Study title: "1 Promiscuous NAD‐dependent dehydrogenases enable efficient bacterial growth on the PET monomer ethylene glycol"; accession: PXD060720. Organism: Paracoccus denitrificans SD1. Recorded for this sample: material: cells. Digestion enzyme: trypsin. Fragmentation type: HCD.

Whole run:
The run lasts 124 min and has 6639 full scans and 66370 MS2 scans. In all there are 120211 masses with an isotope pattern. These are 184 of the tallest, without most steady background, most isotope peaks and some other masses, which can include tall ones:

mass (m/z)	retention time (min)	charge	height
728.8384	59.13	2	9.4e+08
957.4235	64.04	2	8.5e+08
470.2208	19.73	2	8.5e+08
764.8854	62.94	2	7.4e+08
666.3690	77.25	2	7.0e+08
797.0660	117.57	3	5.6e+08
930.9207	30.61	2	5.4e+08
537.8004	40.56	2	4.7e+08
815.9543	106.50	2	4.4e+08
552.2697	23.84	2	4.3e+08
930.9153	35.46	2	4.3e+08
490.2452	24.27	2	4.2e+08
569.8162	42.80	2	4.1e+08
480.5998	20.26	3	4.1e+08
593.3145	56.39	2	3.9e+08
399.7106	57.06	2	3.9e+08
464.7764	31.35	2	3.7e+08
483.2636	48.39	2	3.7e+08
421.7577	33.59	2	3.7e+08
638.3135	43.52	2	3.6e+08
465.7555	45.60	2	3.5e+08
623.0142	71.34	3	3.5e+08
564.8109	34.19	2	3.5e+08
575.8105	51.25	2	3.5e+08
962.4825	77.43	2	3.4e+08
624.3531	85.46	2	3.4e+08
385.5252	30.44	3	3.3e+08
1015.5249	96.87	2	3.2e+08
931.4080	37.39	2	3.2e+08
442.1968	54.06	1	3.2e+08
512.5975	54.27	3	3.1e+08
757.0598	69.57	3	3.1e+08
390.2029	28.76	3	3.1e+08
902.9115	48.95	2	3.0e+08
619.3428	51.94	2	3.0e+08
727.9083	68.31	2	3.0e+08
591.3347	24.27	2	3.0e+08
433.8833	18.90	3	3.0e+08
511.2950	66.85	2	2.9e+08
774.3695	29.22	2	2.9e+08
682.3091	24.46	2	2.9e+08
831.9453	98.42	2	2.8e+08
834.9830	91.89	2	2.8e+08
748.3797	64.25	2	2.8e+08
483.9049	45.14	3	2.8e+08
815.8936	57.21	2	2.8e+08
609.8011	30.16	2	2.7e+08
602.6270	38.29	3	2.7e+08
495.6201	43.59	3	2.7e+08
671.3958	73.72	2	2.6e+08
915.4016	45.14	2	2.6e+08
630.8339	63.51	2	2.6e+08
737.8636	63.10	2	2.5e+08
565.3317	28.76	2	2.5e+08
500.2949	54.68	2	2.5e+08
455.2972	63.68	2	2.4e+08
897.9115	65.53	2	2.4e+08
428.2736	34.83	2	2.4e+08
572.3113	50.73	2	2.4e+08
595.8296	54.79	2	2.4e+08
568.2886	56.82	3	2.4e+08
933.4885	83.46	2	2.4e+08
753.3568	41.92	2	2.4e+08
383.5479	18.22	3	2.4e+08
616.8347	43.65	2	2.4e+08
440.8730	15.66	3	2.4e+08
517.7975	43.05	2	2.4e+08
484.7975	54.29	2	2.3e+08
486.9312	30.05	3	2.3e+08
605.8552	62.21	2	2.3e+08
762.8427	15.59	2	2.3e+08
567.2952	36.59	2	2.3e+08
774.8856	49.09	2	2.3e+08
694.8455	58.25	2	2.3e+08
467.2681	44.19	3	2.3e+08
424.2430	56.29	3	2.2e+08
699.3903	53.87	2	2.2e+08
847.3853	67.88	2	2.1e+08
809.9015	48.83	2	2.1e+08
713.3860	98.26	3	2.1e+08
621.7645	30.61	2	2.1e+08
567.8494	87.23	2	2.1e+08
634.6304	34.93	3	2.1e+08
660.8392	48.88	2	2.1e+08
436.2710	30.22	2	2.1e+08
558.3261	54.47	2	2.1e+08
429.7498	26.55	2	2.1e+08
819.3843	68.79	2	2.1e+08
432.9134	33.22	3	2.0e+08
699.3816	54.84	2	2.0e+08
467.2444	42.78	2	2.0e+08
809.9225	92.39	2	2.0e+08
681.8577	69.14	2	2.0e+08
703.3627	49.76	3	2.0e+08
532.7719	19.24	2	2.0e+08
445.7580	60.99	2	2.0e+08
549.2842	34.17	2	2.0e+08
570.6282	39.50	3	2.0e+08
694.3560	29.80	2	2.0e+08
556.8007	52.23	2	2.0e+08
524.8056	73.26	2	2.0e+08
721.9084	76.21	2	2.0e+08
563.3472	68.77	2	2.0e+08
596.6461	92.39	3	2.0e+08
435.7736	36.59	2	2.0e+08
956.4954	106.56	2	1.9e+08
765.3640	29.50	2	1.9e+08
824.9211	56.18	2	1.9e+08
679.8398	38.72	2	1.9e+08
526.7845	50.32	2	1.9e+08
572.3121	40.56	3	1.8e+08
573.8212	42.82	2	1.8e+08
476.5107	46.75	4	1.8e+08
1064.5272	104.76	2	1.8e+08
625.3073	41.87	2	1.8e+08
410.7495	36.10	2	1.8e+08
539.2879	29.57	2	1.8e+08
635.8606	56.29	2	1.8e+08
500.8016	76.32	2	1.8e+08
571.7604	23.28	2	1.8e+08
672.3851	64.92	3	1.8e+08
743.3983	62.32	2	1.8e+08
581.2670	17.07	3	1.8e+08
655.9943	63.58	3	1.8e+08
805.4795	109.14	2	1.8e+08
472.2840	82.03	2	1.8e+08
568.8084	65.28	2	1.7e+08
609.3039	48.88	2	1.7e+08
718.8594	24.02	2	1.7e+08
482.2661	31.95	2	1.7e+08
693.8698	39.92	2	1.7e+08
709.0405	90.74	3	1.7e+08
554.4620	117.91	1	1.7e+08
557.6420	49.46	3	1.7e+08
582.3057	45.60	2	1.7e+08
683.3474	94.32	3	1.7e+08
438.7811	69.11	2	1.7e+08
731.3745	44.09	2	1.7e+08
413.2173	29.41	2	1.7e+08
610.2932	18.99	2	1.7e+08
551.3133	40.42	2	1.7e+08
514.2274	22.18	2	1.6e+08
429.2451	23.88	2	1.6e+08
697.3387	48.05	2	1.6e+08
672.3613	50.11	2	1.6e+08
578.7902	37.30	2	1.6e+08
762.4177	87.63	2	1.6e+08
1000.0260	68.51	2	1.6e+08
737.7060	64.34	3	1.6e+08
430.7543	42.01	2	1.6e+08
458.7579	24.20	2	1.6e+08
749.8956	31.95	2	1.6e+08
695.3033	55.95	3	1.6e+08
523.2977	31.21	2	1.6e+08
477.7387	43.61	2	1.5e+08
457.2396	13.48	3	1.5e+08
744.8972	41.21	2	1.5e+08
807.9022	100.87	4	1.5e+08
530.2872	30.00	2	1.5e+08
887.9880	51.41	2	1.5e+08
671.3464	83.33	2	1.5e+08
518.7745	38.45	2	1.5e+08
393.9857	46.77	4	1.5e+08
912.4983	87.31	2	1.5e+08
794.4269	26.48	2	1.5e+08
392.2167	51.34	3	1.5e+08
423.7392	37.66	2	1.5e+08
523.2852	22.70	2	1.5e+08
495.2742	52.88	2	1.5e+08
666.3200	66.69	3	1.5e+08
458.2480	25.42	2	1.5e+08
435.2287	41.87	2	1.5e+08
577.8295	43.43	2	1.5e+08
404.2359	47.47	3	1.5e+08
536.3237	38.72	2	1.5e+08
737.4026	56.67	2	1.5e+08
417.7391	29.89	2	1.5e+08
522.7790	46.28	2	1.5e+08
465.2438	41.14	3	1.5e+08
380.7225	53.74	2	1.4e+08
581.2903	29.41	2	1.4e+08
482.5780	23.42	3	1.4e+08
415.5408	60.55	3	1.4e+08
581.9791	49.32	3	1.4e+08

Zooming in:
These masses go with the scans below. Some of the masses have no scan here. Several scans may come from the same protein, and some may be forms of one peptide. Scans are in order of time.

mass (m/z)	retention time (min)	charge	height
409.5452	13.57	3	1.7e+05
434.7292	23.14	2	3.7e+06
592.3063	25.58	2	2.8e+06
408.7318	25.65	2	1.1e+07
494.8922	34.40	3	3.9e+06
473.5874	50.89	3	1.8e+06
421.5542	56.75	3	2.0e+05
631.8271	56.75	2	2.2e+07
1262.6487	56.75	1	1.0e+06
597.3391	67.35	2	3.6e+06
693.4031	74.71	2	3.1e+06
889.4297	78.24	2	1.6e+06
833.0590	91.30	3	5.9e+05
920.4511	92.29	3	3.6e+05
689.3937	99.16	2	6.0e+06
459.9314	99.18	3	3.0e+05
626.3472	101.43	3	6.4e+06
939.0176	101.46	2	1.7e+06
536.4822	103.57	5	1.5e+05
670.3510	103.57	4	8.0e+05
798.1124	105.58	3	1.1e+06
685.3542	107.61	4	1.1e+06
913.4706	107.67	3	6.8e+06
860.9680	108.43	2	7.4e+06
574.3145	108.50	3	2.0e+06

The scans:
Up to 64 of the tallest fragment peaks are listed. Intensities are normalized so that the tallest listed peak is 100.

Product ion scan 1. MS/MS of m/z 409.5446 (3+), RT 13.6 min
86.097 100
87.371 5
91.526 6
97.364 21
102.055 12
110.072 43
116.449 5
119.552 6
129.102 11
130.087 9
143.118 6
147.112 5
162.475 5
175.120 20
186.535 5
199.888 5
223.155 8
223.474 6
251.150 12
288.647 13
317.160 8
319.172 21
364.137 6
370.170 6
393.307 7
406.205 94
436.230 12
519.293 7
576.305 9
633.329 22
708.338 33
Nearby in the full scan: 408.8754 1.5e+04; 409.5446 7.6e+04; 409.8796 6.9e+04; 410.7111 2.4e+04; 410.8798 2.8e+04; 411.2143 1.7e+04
Ions assigned: y(1) (175.120), y(3) (319.172), y(4) (406.205), y(5) (519.293), y(6) (576.305), y(7) (633.329), b(2) (251.150), b(5) (436.230), b(9) (708.338), b(7)-18^2+ (288.647), b(8)-18^2+ (317.160), a(2) (223.155), imm. L/I (86.097), imm. H (110.072)
Peptide call: HIGAGASGGISGSR, 0.99

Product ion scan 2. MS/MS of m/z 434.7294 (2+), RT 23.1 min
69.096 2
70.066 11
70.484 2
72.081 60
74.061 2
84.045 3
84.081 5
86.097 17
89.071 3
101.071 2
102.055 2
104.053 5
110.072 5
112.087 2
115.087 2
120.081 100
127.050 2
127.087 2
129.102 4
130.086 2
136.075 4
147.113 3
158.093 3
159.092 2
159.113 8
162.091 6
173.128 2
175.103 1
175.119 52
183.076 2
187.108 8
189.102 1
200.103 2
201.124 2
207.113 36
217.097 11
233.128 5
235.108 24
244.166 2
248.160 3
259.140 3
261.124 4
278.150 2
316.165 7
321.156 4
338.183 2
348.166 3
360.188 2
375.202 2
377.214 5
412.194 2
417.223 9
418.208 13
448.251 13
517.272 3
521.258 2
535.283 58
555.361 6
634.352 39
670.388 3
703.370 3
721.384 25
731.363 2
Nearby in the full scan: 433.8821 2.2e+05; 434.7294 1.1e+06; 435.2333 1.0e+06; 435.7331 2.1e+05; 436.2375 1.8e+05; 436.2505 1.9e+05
Ions assigned: y(1) (175.119), y(3) (377.214), y(4) (448.251), y(5) (535.283), y(6) (634.352), y(7) (721.384), b(2) (235.108), y(1)-17 (158.093), y(2)-17 (259.140), y(3)-17 (360.188), y(5)-18 (517.272), y(7)-18 (703.370), b(2)-18 (217.097), b(3)-18 (316.165), a(2) (207.113), internal SV-28 (159.113), internal SV (187.108), imm. V (72.081), imm. T (74.061), imm. R-17 (112.087), imm. F (120.081)
Peptide call: FSVSATTR, 0.99

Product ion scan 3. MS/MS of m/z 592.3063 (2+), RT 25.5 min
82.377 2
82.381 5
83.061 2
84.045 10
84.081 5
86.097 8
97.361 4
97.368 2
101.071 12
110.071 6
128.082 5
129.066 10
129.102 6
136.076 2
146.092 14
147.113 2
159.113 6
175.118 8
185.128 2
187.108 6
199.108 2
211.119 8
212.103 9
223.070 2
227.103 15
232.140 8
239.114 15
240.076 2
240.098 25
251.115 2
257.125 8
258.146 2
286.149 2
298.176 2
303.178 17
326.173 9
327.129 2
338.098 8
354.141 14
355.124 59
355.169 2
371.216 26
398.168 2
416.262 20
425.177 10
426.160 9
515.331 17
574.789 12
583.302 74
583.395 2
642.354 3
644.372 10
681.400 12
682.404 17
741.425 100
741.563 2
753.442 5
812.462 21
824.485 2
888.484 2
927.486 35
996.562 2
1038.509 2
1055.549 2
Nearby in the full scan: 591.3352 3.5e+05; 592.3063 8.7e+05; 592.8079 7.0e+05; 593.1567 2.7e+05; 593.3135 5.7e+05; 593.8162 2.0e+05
Ions assigned: y(1) (175.118), y(2) (232.140), y(3) (303.178), y(4) (416.262), y(5) (515.331), y(6) (644.372), y(7) (741.425), y(7)^2+ (371.216), y(8) (812.462), y(9) (927.486), y(10) (1055.549), b(2) (257.125), y(3)-17 (286.149), b(2)-18 (239.114), b(2)-17 (240.098), b(3)-18 (354.141), b(3)-17 (355.124), b(4)-18 (425.177), b(4)-17 (426.160), a(1) (101.071), prec-18^2+ (583.302), internal AG (129.066), internal IA (185.128), internal PE-28 (199.108), internal PE (227.103), internal PEV (326.173), imm. E-18 (84.045), imm. L/I (86.097)
Peptide call: QQDAPEVIAGR, 0.99

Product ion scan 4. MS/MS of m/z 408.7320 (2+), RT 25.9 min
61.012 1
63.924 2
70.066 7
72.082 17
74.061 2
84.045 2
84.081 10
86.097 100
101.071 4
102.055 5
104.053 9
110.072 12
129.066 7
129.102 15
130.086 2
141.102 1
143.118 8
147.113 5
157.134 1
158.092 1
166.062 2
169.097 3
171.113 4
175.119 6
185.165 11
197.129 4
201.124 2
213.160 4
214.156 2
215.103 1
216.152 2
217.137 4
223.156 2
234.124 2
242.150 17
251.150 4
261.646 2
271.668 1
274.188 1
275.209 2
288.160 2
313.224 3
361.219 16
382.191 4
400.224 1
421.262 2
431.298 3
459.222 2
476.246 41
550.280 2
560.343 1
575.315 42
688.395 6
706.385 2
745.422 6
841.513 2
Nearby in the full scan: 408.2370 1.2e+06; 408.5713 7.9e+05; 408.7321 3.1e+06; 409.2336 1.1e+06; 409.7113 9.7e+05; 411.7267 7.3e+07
Ions assigned: y(1) (175.119), y(2) (274.188), y(3) (361.219), y(4) (476.246), y(5) (575.315), y(5)^2+ (288.160), y(6) (688.395), y(7) (745.422), b(2) (129.066), b(3) (242.150), y(1)-17 (158.092), y(4)-17 (459.222), a(2) (101.071), a(3) (214.156), internal GL-28 (143.118), internal GL (171.113), internal LV-28 (185.165), internal LV (213.160), internal VD (215.103), imm. V (72.082), imm. L/I (86.097)
Peptide call: AGLVDSVR, 0.99

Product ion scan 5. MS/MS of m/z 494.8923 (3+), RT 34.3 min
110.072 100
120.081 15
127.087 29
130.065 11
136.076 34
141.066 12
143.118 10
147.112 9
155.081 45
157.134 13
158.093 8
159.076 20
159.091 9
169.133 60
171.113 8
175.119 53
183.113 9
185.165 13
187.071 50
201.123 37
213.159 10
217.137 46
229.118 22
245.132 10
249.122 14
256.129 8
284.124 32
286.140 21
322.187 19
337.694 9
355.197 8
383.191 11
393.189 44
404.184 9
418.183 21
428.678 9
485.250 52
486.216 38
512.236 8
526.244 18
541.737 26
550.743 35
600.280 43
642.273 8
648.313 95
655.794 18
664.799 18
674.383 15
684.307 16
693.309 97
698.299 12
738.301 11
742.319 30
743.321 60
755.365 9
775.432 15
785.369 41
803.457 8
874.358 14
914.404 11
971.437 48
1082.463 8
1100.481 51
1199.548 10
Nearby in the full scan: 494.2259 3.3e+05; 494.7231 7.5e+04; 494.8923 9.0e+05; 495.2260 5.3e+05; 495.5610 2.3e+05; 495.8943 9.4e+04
Ions assigned: y(1) (175.119), y(2) (322.187), y(3) (485.250), y(4) (648.313), y(5) (785.369), y(5)^2+ (393.189), y(7) (971.437), y(8) (1100.481), y(8)^2+ (550.743), y(9) (1199.548), y(9)^2+ (600.280), y(10)^2+ (664.799), y(11)^2+ (693.309), b(2) (155.081), b(3) (284.124), b(4) (383.191), b(5) (512.236), b(7) (698.299), b(8)^2+ (418.183), y(1)-17 (158.093), y(8)-18 (1082.463), y(8)-18^2+ (541.737), y(10)-18^2+ (655.794), y(11)-18^2+ (684.307), a(2) (127.087), a(3) (256.129), a(4) (355.197), internal GE-28 (159.076), internal GE (187.071), internal EV-28 (201.123), internal EV (229.118), internal GEV (286.140), imm. H (110.072), imm. F (120.081), imm. Y (136.076)
Peptide call: PGEVEGEHYYFR, 0.99

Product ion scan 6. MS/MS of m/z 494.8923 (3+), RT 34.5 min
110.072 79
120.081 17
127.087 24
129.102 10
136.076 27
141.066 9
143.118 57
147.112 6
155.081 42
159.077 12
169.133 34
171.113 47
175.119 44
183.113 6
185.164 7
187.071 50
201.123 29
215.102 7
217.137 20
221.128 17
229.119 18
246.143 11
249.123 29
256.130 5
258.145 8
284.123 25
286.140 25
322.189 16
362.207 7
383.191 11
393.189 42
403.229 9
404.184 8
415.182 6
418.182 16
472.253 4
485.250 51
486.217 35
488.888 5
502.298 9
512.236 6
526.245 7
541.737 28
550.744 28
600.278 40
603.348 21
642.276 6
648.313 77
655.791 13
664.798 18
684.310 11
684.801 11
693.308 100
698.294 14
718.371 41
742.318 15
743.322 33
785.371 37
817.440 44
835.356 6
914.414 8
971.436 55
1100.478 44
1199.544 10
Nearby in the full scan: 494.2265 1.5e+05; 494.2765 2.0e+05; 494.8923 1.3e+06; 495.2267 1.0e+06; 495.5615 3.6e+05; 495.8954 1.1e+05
Same precursor as scan 5 and at about the same time. Recurring here: scan 5's y(5)^2+, y(7), y(8), y(8)^2+, y(9), y(9)^2+, y(10)^2+ and y(11)^2+.
Ions assigned: y(1) (175.119), y(2) (322.189), y(3) (485.250), y(4) (648.313), y(5) (785.371), y(5)^2+ (393.189), y(6) (914.414), y(7) (971.436), y(7)^2+ (486.217), y(8) (1100.478), y(8)^2+ (550.744), y(9) (1199.544), y(9)^2+ (600.278), y(10)^2+ (664.798), y(11)^2+ (693.308), b(2) (155.081), b(3) (284.123), b(4) (383.191), b(5) (512.236), b(7) (698.294), b(8) (835.356), b(8)^2+ (418.182), y(8)-18^2+ (541.737), y(10)-18^2+ (655.791), y(11)-17^2+ (684.801), a(2) (127.087), a(3) (256.130), prec-18^3+ (488.888), internal GE-28 (159.077), internal GE (187.071), internal EV-28 (201.123), internal EV (229.119), internal GEV (286.140), internal GEVE (415.182), imm. H (110.072), imm. F (120.081), imm. Y (136.076)
Peptide call: PGEVEGEHYYFR, 0.99

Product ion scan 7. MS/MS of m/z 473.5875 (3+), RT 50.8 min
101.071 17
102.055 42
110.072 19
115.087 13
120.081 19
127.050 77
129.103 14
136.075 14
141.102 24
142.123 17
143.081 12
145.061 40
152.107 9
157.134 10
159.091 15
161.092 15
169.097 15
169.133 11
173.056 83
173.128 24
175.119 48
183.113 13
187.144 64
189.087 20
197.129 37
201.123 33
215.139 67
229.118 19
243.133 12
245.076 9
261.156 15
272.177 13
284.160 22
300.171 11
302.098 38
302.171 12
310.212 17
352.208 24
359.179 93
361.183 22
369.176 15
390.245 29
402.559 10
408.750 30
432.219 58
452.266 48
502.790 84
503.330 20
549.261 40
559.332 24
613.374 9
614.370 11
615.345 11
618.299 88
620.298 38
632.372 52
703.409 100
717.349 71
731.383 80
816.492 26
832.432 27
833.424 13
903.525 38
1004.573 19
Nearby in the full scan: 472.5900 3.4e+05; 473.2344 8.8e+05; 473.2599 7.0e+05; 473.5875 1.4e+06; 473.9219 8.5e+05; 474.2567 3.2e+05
Ions assigned: y(1) (175.119), y(3) (390.245), y(4) (503.330), y(5) (632.372), y(6) (703.409), y(6)^2+ (352.208), y(7) (816.492), y(7)^2+ (408.750), y(8) (903.525), y(8)^2+ (452.266), y(9) (1004.573), y(9)^2+ (502.790), y(10)^2+ (559.332), b(2) (173.056), b(3) (302.098), y(5)-17 (615.345), a(2) (145.061), internal LTS-18 (284.160), internal LTS (302.171), imm. E (102.055)
Peptide call: GDELTSLAEISKR, 0.99

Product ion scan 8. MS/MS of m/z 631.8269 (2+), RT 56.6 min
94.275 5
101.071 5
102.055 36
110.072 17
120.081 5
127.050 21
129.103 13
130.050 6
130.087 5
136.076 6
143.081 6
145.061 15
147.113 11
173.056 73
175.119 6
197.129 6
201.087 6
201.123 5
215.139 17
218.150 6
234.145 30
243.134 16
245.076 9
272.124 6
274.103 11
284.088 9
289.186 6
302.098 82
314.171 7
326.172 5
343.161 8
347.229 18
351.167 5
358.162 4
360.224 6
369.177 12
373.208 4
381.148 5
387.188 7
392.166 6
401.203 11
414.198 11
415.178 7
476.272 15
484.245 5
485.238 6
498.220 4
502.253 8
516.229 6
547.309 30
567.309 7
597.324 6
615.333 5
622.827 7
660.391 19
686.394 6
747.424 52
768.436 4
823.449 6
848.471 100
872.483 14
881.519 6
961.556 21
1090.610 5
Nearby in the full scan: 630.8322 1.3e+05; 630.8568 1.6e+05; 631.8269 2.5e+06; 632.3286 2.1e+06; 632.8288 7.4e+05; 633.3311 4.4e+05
Relative to scan 7, this peptide measures about 156.10 Da lighter. The peaks in common include that scan's b(2) and b(3). Moved by the same mass: scan 7's y(3) to 234.145 (y(2) here), y(4) to 347.229 (y(3) here), y(5) to 476.272 (y(4) here), y(6) to 547.309 (y(5) here), y(7) to 660.391 (y(6) here).
Ions assigned: y(1) (147.113), y(2) (234.145), y(3) (347.229), y(4) (476.272), y(5) (547.309), y(6) (660.391), y(7) (747.424), y(8) (848.471), y(9) (961.556), b(2) (173.056), b(3) (302.098), b(4) (415.178), b(5) (516.229), y(1)-18 (129.103), y(1)-17 (130.087), b(3)-18 (284.088), b(5)-18 (498.220), a(2) (145.061), a(3) (274.103), a(4) (387.188), prec-18^2+ (622.827), internal LT-18 (197.129), internal AE (201.087), internal SL (201.123), internal LT (215.139), internal EL (243.134), internal DE (245.076), internal LAE (314.171), internal DEL (358.162), internal TSLA (373.208), internal SLAE (401.203), imm. E (102.055)
Peptide call: GDELTSLAEISK, 0.99

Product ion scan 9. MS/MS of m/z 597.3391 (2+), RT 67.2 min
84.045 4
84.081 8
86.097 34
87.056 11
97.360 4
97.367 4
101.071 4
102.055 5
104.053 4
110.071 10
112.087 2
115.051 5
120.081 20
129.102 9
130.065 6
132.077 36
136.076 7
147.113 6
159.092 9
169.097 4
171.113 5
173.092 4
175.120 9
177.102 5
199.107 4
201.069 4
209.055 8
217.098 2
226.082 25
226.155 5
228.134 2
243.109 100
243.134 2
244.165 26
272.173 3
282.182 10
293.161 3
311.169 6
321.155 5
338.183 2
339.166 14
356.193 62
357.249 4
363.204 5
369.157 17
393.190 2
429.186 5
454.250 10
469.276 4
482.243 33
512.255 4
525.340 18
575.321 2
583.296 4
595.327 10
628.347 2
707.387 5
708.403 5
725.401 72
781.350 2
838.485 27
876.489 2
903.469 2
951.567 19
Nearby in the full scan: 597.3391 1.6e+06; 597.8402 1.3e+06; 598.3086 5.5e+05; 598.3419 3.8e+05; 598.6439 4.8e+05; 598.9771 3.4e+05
Ions assigned: y(1) (147.113), y(2) (244.165), y(3) (357.249), y(5) (525.340), y(6) (628.347), y(7) (725.401), y(7)^2+ (363.204), y(8) (838.485), y(9) (951.567), b(2) (243.109), b(3) (356.193), b(4) (469.276), y(1)-18 (129.102), y(2)-18 (226.155), b(2)-17 (226.082), b(3)-18 (338.183), b(3)-17 (339.166), a(1) (87.056), internal PA (169.097), internal PC (201.069), internal PAL (282.182), internal PCPA (369.157), internal PCPAL (482.243), imm. Q-17 (84.045), imm. K-17 (84.081), imm. L/I (86.097), imm. Q (101.071)
Peptide call: NQLLPCPALPK, 0.90

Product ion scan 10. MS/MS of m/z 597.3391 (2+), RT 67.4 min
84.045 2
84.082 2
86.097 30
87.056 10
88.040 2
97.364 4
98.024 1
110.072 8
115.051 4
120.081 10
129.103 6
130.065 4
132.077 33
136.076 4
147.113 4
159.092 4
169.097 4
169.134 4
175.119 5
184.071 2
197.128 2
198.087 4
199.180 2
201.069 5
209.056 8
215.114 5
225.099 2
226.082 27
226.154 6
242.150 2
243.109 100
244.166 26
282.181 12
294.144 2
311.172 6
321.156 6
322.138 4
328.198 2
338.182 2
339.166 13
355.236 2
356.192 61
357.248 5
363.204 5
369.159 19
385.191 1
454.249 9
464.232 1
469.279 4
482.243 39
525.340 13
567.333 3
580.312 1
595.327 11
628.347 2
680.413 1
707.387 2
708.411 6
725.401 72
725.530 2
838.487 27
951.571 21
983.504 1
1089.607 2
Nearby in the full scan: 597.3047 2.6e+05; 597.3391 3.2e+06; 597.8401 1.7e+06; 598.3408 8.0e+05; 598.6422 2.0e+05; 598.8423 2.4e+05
The same precursor as scan 9 and at about the same time. Recurring here: that scan's y(2), y(3), y(5), y(6), y(7), y(7)^2+, y(8) and y(9).
Ions assigned: y(1) (147.113), y(2) (244.166), y(3) (357.248), y(5) (525.340), y(6) (628.347), y(7) (725.401), y(7)^2+ (363.204), y(8) (838.487), y(9) (951.571), b(2) (243.109), b(3) (356.192), b(4) (469.279), y(1)-18 (129.103), y(2)-18 (226.154), b(2)-18 (225.099), b(2)-17 (226.082), b(3)-18 (338.182), b(3)-17 (339.166), a(1) (87.056), a(2) (215.114), a(3) (328.198), internal PA (169.097), internal PC (201.069), internal QL (242.150), internal PAL (282.181), internal QLL (355.236), internal PCPA (369.159), internal CPAL (385.191), internal PCPAL (482.243), imm. Q-17 (84.045), imm. K-17 (84.082), imm. L/I (86.097)
Peptide call: NQLLPCPALPK, 0.90

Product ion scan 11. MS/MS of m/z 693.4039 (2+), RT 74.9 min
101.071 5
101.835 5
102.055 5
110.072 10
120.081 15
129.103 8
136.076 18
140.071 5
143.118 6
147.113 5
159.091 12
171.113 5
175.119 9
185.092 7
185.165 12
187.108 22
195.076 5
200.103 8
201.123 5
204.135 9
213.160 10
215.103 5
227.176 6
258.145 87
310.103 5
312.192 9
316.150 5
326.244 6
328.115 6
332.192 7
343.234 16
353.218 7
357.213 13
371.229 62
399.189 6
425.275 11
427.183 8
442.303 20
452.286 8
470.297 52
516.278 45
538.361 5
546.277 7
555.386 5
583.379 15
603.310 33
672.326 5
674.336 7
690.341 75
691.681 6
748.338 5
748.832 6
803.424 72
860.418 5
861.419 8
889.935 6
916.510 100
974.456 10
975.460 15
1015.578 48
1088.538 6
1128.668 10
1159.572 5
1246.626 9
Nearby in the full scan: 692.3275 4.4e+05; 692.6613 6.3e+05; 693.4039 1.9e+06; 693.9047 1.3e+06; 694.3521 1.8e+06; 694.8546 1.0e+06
Ions assigned: y(1) (147.113), y(2) (204.135), y(4) (332.192), y(6) (516.278), y(7) (603.310), y(8) (690.341), y(9) (803.424), y(10) (916.510), y(11) (1015.578), y(12) (1128.668), b(3) (258.145), b(4) (371.229), b(5) (470.297), b(6) (583.379), y(1)-18 (129.103), y(2)-17 (187.108), y(8)-18 (672.326), b(4)-18 (353.218), b(5)-18 (452.286), a(4) (343.234), a(5) (442.303), a(6) (555.386), internal GL-28 (143.118), internal GL (171.113), internal SP (185.092), internal LV-28 (185.165), internal LS (201.123), internal LV (213.160), internal LL (227.176), internal LLV (326.244)
Peptide call: SGLLVILSSPSGAGK, 0.99

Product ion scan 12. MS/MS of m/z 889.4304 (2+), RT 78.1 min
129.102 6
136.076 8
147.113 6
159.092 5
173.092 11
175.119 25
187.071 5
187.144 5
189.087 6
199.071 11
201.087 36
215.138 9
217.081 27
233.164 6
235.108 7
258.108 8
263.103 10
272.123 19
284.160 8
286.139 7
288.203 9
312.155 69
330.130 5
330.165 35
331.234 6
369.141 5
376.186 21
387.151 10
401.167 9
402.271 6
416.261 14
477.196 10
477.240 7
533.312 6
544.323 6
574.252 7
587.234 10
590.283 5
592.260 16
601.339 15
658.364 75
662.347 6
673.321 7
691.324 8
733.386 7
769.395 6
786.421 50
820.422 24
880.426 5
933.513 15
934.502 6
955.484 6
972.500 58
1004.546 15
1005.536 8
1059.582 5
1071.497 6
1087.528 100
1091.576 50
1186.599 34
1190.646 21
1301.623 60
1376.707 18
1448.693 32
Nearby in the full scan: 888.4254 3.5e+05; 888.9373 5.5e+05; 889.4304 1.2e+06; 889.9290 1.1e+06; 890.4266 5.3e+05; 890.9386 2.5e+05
Ions assigned: y(1) (175.119), y(2) (288.203), y(3) (416.261), y(4) (544.323), y(5) (601.339), y(6) (658.364), y(7) (786.421), y(8) (972.500), y(9) (1087.528), y(10) (1186.599), y(11) (1301.623), y(12) (1448.693), b(2) (217.081), b(3) (330.165), b(4) (477.240), b(5) (592.260), b(6) (691.324), y(7)-17 (769.395), y(8)-17 (955.484), b(2)-18 (199.071), b(3)-18 (312.155), b(5)-18 (574.252), b(6)-18 (673.321), a(2) (189.087), prec-18^2+ (880.426), internal TL-28 (187.144), internal TL (215.138), internal FD-28 (235.108), internal FD (263.103), internal DVD (330.130), internal LFD (376.186), internal FDVD (477.196), imm. W (159.092)
Peptide call: DTLFDVDWQGGQQIR, 0.85 / DTIFDVDWQGGQQIR, 0.15

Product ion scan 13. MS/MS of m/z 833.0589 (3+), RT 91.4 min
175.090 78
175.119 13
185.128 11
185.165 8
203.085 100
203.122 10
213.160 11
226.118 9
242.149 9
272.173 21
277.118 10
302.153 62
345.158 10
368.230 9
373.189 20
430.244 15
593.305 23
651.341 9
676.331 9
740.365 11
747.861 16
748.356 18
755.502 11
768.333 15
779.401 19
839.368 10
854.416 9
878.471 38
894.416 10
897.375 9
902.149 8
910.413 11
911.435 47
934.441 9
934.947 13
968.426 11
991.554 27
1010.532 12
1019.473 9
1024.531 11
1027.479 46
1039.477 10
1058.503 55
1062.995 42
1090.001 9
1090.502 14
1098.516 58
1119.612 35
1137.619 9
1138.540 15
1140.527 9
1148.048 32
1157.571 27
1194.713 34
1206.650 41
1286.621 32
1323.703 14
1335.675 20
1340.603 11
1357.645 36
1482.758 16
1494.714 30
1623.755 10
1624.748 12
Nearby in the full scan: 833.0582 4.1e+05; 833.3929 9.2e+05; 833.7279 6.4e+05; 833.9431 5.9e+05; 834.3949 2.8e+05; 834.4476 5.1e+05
Ions assigned: y(1) (175.119), y(2) (272.173), y(4) (430.244), y(5) (593.305), y(6) (740.365), y(7) (854.416), y(8) (911.435), y(9) (1058.503), y(10) (1157.571), y(11) (1286.621), y(12) (1357.645), y(13) (1494.714), y(13)^2+ (747.861), y(14) (1623.755), y(16)^2+ (934.441), y(18)^2+ (1027.479), y(20)^2+ (1098.516), y(21)^2+ (1148.048), b(2) (203.085), b(3) (302.153), b(4) (373.189), b(11) (1140.527), b(13) (1340.603), b(20)^2+ (1062.995), y(8)-17 (894.416), y(20)-17^2+ (1090.001), a(2) (175.090), internal VAA (242.149), y(16)^2+ 13C (934.947), y(20)-17^2+ 13C (1090.502), y(14) 13C (1624.748)
Peptide call: AMVAAGEMLEHAEVFGNFYGTPR, 0.99
Probable co-eluting peptide: AIFESGAIVQYLAER/2 at m/z 833.94, with b(2) (185.128), b(7) (676.331), y(6) (779.401), y(7) (878.471), y(8) (991.554), y(10) (1119.612), y(11) (1206.650), y(13) (1482.758)

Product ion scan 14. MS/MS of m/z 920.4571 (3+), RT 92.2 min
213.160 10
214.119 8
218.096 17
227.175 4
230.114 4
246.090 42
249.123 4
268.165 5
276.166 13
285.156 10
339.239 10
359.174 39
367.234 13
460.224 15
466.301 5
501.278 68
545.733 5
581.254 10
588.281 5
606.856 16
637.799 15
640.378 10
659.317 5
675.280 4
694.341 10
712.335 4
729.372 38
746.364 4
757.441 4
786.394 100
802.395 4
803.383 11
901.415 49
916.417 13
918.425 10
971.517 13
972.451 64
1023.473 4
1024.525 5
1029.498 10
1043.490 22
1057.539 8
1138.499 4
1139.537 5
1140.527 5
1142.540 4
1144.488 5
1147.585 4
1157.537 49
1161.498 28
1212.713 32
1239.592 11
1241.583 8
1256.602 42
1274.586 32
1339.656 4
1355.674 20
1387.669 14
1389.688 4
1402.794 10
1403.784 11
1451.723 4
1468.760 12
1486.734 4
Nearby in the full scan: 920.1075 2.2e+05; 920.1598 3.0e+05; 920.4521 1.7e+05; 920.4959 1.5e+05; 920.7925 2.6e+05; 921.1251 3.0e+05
Ions assigned: no assignments
Peptide call: unidentified

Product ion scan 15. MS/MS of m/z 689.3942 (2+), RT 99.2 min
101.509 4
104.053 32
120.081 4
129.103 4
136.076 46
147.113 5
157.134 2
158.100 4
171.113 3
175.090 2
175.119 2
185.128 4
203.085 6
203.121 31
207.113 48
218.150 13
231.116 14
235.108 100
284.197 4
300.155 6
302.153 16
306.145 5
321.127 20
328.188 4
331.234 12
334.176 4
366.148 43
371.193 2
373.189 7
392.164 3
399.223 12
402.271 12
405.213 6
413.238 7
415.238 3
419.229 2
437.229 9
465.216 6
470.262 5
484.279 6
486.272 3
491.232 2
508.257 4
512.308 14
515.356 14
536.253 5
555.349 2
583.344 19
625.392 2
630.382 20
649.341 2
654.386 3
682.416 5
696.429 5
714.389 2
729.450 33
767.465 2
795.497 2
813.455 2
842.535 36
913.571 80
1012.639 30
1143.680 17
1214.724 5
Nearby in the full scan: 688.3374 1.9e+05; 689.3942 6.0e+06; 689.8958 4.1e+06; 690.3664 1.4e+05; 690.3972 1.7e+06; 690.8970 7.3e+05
Ions assigned: y(1) (147.113), y(2) (218.150), y(3) (331.234), y(4) (402.271), y(5) (515.356), y(6) (630.382), y(7) (729.450), y(8) (842.535), y(9) (913.571), y(10) (1012.639), y(11) (1143.680), y(12) (1214.724), b(2) (235.108), b(3) (366.148), b(4) (465.216), b(5) (536.253), b(6) (649.341), y(1)-18 (129.103), a(2) (207.113), a(5) (508.257), internal AL-28 (157.134), internal VA (171.113), internal AM-28 (175.090), internal AL (185.128), internal AM (203.085), internal MV-28 (203.121), internal MV (231.116), internal VAL (284.197), internal DLA (300.155), internal AMV (302.153), internal LVD (328.188), internal AMVA (373.189), internal ALVD (399.223), internal DLAI (413.238), internal MVAL (415.238), imm. M (104.053), imm. Y (136.076)
Peptide call: YAMVALVDLAIAK, 0.99

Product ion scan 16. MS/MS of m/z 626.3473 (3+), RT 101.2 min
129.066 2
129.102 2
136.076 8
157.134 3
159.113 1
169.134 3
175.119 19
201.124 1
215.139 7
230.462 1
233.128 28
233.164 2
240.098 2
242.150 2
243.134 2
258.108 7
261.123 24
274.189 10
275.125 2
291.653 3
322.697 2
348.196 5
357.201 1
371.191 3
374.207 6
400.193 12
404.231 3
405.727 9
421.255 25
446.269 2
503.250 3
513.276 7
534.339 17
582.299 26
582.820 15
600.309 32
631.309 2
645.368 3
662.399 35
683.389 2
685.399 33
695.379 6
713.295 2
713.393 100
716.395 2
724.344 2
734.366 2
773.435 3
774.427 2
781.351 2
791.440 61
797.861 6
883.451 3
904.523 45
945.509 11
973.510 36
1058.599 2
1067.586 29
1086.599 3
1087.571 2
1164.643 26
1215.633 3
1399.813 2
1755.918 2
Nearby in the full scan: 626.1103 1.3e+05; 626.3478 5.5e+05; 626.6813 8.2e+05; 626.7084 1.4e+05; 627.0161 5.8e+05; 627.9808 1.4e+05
Ions assigned: y(1) (175.119), y(2) (274.189), y(3) (421.255), y(4) (534.339), y(5) (662.399), y(6) (791.440), y(7) (904.523), y(8) (1067.586), y(9) (1164.643), y(9)^2+ (582.820), b(3) (400.193), b(4) (513.276), b(5) (600.309), b(6) (713.393), b(6)^2+ (357.201), b(7)^2+ (405.727), b(8) (973.510), b(9) (1086.599), b(10) (1215.633), y(3)-17 (404.231), y(5)-17 (645.368), y(6)-18 (773.435), b(5)-18 (582.299), b(5)-18^2+ (291.653), b(6)-18 (695.379), b(6)-18^2+ (348.196), a(6) (685.399), a(8) (945.509), a(9) (1058.599), internal IS (201.124), internal LE-28 (215.139), internal PY-28 (233.128), internal EQ-18 (240.098), internal QL (242.150), internal LE (243.134), internal EQ (258.108), internal PY (261.123), internal LEQ (371.191), internal LPY (374.207), internal PYLE (503.250), internal PYLEQ (631.309), imm. Y (136.076)
Peptide call: RQDISLPYLEQLFVR, 0.99

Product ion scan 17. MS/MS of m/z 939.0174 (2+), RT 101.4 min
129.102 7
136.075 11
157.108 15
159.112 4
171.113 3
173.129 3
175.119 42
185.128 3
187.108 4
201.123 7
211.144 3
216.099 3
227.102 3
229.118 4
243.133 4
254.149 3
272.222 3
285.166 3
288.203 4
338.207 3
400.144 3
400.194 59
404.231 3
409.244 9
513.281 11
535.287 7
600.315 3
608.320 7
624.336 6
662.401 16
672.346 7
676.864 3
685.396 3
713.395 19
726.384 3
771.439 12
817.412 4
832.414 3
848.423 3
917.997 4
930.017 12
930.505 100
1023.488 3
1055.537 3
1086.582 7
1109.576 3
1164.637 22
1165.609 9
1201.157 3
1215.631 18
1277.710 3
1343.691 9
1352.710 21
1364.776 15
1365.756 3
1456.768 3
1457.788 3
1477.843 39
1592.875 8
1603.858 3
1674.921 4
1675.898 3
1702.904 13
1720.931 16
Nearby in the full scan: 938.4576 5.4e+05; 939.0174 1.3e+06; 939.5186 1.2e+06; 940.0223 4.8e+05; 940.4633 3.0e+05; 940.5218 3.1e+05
The same neutral mass as scan 16, at another charge and at about the same time. The peaks in common include scan 16's b(4), b(5), b(6), b(9), b(10), y(1), y(5) and y(9).
Ions assigned: y(1) (175.119), y(5) (662.401), y(9) (1164.637), y(10) (1277.710), y(11) (1364.776), y(12) (1477.843), y(13) (1592.875), y(14) (1720.931), b(2) (285.166), b(3) (400.194), b(4) (513.281), b(5) (600.315), b(6) (713.395), b(9) (1086.582), b(10) (1215.631), b(10)^2+ (608.320), b(11) (1343.691), b(11)^2+ (672.346), b(12) (1456.768), b(13) (1603.858), b(14) (1702.904), y(1)-18 (157.108), y(3)-17 (404.231), b(9)-17^2+ (535.287), a(6) (685.396), a(14) (1674.921), prec-18^2+ (930.017), prec-17^2+ (930.505), internal IS-28 (173.129), internal IS (201.123), internal LP (211.144), internal DI (229.118), internal LE (243.133), imm. Y (136.075)
Peptide call: RQDISLPYLEQLFVR, 0.99

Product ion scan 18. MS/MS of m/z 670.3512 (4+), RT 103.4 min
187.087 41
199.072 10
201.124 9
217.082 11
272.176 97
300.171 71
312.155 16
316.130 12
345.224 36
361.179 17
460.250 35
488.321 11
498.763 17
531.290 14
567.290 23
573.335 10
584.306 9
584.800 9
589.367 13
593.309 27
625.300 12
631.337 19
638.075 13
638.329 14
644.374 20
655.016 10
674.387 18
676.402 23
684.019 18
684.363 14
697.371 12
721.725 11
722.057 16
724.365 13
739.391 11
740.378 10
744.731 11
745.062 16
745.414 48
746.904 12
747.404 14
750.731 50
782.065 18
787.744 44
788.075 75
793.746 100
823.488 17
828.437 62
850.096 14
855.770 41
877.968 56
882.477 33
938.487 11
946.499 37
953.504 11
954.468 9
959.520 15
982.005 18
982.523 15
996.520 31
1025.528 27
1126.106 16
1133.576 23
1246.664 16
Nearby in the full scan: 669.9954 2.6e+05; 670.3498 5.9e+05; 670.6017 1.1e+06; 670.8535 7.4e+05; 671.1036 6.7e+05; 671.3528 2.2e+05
Ions assigned: y(3) (345.224), y(4) (460.250), y(5) (531.290), y(6) (644.374), y(7) (745.414), y(8) (882.477), y(9) (996.520), y(9)^2+ (498.763), y(10) (1133.576), y(10)^2+ (567.290), y(11) (1246.664), y(12)^2+ (697.371), y(13)^2+ (746.904), y(14)^2+ (828.437), y(15)^2+ (877.968), y(16)^2+ (946.499), y(16)^3+ (631.337), y(17)^2+ (982.005), y(17)^3+ (655.016), y(18)^2+ (1025.528), y(18)^3+ (684.019), y(19)^3+ (721.725), y(20)^3+ (750.731), y(21)^3+ (793.746), y(22)^3+ (855.770), b(2) (300.171), b(19)^3+ (740.378), b(10)-18^2+ (584.800), a(2) (272.176), internal ES-18 (199.072), internal SL (201.124), internal ES (217.082), internal WE (316.130), y(19)^3+ 13C (722.057), y(13)^2+ 13C (747.404)
Peptide call: LWESLSAHVYVFLHNHTLADVAR, 0.99

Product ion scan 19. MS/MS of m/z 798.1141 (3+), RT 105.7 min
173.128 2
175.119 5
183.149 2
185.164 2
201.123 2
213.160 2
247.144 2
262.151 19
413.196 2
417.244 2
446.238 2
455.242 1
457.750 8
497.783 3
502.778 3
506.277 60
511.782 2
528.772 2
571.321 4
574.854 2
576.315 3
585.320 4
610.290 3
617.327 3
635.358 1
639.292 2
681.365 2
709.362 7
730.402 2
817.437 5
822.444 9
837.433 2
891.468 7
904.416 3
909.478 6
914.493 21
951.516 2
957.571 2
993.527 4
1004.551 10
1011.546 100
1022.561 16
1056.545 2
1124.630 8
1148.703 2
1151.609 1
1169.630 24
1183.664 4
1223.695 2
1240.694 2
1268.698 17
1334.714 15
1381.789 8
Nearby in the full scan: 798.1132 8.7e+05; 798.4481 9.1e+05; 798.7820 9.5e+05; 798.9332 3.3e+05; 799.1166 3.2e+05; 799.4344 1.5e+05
Ions assigned: y(1) (175.119), y(3) (417.244), y(5) (617.327), y(6) (730.402), y(7) (817.437), y(8) (914.493), y(8)^2+ (457.750), y(9) (1011.546), y(9)^2+ (506.277), y(10) (1124.630), y(11) (1223.695), b(7) (610.290), b(8) (709.362), b(9) (822.444), b(10) (909.478), b(10)^2+ (455.242), b(11) (1022.561), b(11)^2+ (511.782), b(12) (1169.630), b(12)^2+ (585.320), b(13) (1268.698), b(14) (1381.789), y(9)-18 (993.527), b(10)-18 (891.468), b(10)-18^2+ (446.238), b(11)-18 (1004.551), b(11)-18^2+ (502.778), b(12)-18 (1151.609), b(12)-18^2+ (576.315), a(8) (681.365), internal SL-28 (173.128), internal VI-28 (185.164), internal SL (201.123), internal VI (213.160), internal FV (247.144)
Peptide call: ASSLGGHVISIFVLPPSLAELER, 0.99

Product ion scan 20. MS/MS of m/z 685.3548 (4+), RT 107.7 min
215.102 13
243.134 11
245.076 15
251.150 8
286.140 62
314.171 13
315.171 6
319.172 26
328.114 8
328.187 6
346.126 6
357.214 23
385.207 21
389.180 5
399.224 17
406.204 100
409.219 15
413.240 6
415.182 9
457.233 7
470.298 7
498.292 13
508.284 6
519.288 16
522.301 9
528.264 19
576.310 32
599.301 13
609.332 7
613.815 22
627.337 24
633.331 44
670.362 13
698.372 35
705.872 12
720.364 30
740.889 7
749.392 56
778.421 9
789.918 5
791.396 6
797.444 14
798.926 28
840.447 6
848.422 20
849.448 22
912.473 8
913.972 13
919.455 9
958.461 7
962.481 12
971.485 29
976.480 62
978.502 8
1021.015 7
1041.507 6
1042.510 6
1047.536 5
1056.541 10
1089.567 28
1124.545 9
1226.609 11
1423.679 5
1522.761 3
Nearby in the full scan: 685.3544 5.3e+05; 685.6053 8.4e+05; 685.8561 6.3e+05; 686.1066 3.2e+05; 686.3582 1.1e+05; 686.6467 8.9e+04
Compared with scan 1, the neutral mass is about 1511.78 Da heavier. Recurring here: scan 1's y(3), y(4), y(5), y(6) and y(7).
Ions assigned: y(3) (319.172), y(4) (406.204), y(5) (519.288), y(6) (576.310), y(7) (633.331), y(8) (720.364), y(9) (791.396), y(10) (848.422), y(11) (919.455), y(12) (976.480), y(13) (1089.567), y(14)^2+ (613.815), y(15)^2+ (670.362), y(16)^2+ (705.872), y(17)^2+ (749.392), y(18)^2+ (798.926), y(19)^2+ (849.448), y(20)^2+ (913.972), y(21)^2+ (971.485), y(22)^2+ (1021.015), y(23)^2+ (1056.541), b(3) (286.140), b(4) (385.207), b(5) (498.292), b(6) (627.337), b(7) (698.372), b(8) (797.444), b(9) (912.473), b(10) (1041.507), y(4)-17 (389.180), y(12)-18 (958.461), y(18)-18^2+ (789.918), y(19)-18^2+ (840.447), y(21)-18^2+ (962.481), y(23)-18^2+ (1047.536), b(11)-18 (1124.545), a(4) (357.214), a(5) (470.298), internal DV (215.102), internal LE (243.134), internal DE (245.076), internal LH (251.150), internal LEA (314.171), internal DET-18 (328.114), internal DVL (328.187), internal DET (346.126), internal ADVL (399.224), internal SALH (409.219), internal VLEA (413.240), internal EAVD (415.182), b(10) 13C (1042.510)
Peptide call: VADVLEAVDETVSALHIGAGASGGISGSR, 0.99

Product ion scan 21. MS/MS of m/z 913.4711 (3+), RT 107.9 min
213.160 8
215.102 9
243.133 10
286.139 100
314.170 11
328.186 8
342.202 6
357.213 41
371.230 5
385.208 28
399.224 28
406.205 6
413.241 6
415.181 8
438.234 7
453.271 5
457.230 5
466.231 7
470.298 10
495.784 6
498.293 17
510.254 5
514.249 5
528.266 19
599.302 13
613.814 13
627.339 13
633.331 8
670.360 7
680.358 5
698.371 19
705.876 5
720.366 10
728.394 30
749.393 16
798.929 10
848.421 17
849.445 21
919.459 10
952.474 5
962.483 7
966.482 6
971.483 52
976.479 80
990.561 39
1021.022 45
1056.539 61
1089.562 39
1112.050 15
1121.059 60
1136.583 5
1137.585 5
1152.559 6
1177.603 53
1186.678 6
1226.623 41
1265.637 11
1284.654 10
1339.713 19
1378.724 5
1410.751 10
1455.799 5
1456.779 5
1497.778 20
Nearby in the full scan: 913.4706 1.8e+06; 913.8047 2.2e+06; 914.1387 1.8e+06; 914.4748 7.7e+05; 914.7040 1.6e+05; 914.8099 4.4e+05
Same neutral mass as scan 20, in a different charge state and at about the same time. Recurring here: that scan's y(15)^2+, y(16)^2+, y(17)^2+, y(18)^2+, y(19)^2+, y(21)^2+, y(22)^2+ and y(23)^2+.
Ions assigned: y(4) (406.205), y(7) (633.331), y(8) (720.366), y(10) (848.421), y(11) (919.459), y(12) (976.479), y(13) (1089.562), y(14) (1226.623), y(14)^2+ (613.814), y(15) (1339.713), y(15)^2+ (670.360), y(16) (1410.751), y(16)^2+ (705.876), y(17) (1497.778), y(17)^2+ (749.393), y(18)^2+ (798.929), y(19)^2+ (849.445), y(21)^2+ (971.483), y(22)^2+ (1021.022), y(23)^2+ (1056.539), y(24)^2+ (1121.059), y(25)^2+ (1177.603), y(27)^2+ (1284.654), b(3) (286.139), b(4) (385.208), b(5) (498.293), b(6) (627.339), b(7) (698.371), y(21)-18^2+ (962.483), y(24)-18^2+ (1112.050), b(7)-18 (680.358), a(4) (357.213), a(5) (470.298), internal VL (213.160), internal DV (215.102), internal LE (243.133), internal LEA (314.170), internal DVL (328.186), internal VLE (342.202), internal VSAL (371.230), internal ADVL (399.224), internal VLEA (413.241), internal EAVD (415.181), internal DVLE (457.230)
Peptide call: VADVLEAVDETVSALHIGAGASGGISGSR, 0.99

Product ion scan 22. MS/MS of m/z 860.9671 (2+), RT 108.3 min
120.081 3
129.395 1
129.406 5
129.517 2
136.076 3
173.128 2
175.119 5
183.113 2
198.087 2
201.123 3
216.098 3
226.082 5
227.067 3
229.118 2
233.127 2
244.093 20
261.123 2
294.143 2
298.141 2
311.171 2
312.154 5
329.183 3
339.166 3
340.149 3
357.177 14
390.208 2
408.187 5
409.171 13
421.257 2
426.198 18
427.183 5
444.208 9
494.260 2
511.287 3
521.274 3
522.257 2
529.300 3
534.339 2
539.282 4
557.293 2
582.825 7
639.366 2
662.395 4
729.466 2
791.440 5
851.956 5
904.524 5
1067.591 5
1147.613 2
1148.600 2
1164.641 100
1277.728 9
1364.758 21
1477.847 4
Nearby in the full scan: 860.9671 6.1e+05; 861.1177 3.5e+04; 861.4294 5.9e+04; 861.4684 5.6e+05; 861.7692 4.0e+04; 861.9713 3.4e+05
Against scan 16, this peptide measures about 156.10 Da lighter. Shared peaks include that scan's y(3), y(4), y(5), y(6), y(7), y(8), y(9) and y(9)^2+. Shifted by that mass: scan 16's b(3) to 244.093 (b(2) here), b(4) to 357.177 (b(3) here), b(5) to 444.208 (b(4) here), b(6) to 557.293 (b(5) here).
Ions assigned: y(1) (175.119), y(3) (421.257), y(4) (534.339), y(5) (662.395), y(6) (791.440), y(7) (904.524), y(8) (1067.591), y(9) (1164.641), y(9)^2+ (582.825), y(10) (1277.728), y(10)^2+ (639.366), y(11) (1364.758), y(12) (1477.847), b(2) (244.093), b(3) (357.177), b(4) (444.208), b(5) (557.293), y(9)-17 (1147.613), b(2)-18 (226.082), b(2)-17 (227.067), b(3)-18 (339.166), b(3)-17 (340.149), b(4)-18 (426.198), b(4)-17 (427.183), b(5)-18 (539.282), a(2) (216.098), a(3) (329.183), a(5) (529.300), prec-18^2+ (851.956), internal IS-28 (173.128), internal IS-18 (183.113), internal IS (201.123), internal DI (229.118), internal PY-28 (233.127), internal PY (261.123), imm. F (120.081), imm. Y (136.076)
Peptide call: QDISLPYLEQLFVR, 0.99

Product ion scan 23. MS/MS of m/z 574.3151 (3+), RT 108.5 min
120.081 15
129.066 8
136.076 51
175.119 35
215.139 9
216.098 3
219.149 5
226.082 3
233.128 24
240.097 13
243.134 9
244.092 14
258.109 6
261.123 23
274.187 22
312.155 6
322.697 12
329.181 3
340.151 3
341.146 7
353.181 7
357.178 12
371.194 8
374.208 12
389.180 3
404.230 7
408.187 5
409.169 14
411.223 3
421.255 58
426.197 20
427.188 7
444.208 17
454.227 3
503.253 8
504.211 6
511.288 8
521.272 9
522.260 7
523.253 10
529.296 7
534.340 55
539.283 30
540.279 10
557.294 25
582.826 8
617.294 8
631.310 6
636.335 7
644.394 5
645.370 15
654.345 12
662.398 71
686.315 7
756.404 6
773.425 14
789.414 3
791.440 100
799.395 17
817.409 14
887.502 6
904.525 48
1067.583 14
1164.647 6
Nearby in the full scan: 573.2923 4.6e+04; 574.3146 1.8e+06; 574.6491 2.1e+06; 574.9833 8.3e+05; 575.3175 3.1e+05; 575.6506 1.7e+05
The same neutral mass as scan 22, at another charge and at about the same time. Recurring here: that scan's y(3), y(4), y(5), y(6), y(7), y(8), y(9) and y(9)^2+.
Ions assigned: y(1) (175.119), y(2) (274.187), y(3) (421.255), y(4) (534.340), y(5) (662.398), y(6) (791.440), y(7) (904.525), y(8) (1067.583), y(9) (1164.647), y(9)^2+ (582.826), b(2) (244.092), b(3) (357.178), b(4) (444.208), b(5) (557.294), b(6) (654.345), b(7) (817.409), y(3)-17 (404.230), y(5)-17 (645.370), y(6)-18 (773.425), y(7)-17 (887.502), b(2)-18 (226.082), b(3)-17 (340.151), b(4)-18 (426.197), b(5)-18 (539.283), b(6)-18 (636.335), b(7)-18 (799.395), a(2) (216.098), a(3) (329.181), a(5) (529.296), a(7) (789.414), internal LE-28 (215.139), internal PY-28 (233.128), internal EQ-18 (240.097), internal LE (243.134), internal EQ (258.109), internal PY (261.123), internal LEQ-18 (353.181), internal LEQ (371.194), internal LPY (374.208), internal PYLE (503.253), internal PYLEQ (631.310), imm. F (120.081), imm. Y (136.076)
Peptide call: QDISLPYLEQLFVR, 0.99

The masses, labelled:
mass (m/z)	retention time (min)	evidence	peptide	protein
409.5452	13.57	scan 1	HIGAGASGGISGSR	Transcriptional regulator, BadM/Rrf2 family (A1B698)
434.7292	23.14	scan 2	FSVSATTR	gmk
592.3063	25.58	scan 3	QQDAPEVIAGR	gmk
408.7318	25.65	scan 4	AGLVDSVR	Transcriptional regulator, BadM/Rrf2 family (A1B698)
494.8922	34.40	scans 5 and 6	PGEVEGEHYYFR	gmk
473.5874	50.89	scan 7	GDELTSLAEISKR	Transcriptional regulator, BadM/Rrf2 family (A1B698)
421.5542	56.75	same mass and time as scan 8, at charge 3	GDELTSLAEISK	Transcriptional regulator, BadM/Rrf2 family (A1B698)
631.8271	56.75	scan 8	GDELTSLAEISK	Transcriptional regulator, BadM/Rrf2 family (A1B698)
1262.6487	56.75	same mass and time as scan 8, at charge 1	GDELTSLAEISK	Transcriptional regulator, BadM/Rrf2 family (A1B698)
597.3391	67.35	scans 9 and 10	NQLLPCPALPK	Transcriptional regulator, BadM/Rrf2 family (A1B698)
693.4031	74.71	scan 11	SGLLVILSSPSGAGK	gmk
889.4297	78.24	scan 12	DTLFDVDWQGGQQIR	gmk
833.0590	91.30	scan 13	AMVAAGEMLEHAEVFGNFYGTPR	gmk
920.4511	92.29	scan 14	unlabelled	-
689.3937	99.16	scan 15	YAMVALVDLAIAK	Transcriptional regulator, BadM/Rrf2 family (A1B698)
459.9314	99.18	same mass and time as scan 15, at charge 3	YAMVALVDLAIAK	Transcriptional regulator, BadM/Rrf2 family (A1B698)
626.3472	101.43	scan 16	RQDISLPYLEQLFVR	Transcriptional regulator, BadM/Rrf2 family (A1B698)
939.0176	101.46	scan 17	RQDISLPYLEQLFVR	Transcriptional regulator, BadM/Rrf2 family (A1B698)
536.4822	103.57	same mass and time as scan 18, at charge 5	LWESLSAHVYVFLHNHTLADVAR	Transcriptional regulator, BadM/Rrf2 family (A1B698)
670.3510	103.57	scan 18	LWESLSAHVYVFLHNHTLADVAR	Transcriptional regulator, BadM/Rrf2 family (A1B698)
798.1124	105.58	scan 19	ASSLGGHVISIFVLPPSLAELER	gmk
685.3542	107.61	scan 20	VADVLEAVDETVSALHIGAGASGGISGSR	Transcriptional regulator, BadM/Rrf2 family (A1B698)
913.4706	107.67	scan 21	VADVLEAVDETVSALHIGAGASGGISGSR	Transcriptional regulator, BadM/Rrf2 family (A1B698)
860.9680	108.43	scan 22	QDISLPYLEQLFVR	Transcriptional regulator, BadM/Rrf2 family (A1B698)
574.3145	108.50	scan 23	QDISLPYLEQLFVR	Transcriptional regulator, BadM/Rrf2 family (A1B698)

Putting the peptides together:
- Scans 1, 4, 7, 8, 9, 10, 15, 16, 17, 18, 20, 21, 22 and 23: 10 peptides of Transcriptional regulator, BadM/Rrf2 family (Pden_2958, A1B698). These scans cover residues 9-48, 52-59, 76-104 and 112-145 of its 152 residues.
- Scans 2, 3, 5, 6, 11, 12, 13 and 19: 7 peptides of Guanylate kinase (gmk, A1B908). These scans cover residues 6-20, 36-43, 47-58, 65-87, 99-136 and 142-152 of its 212 residues.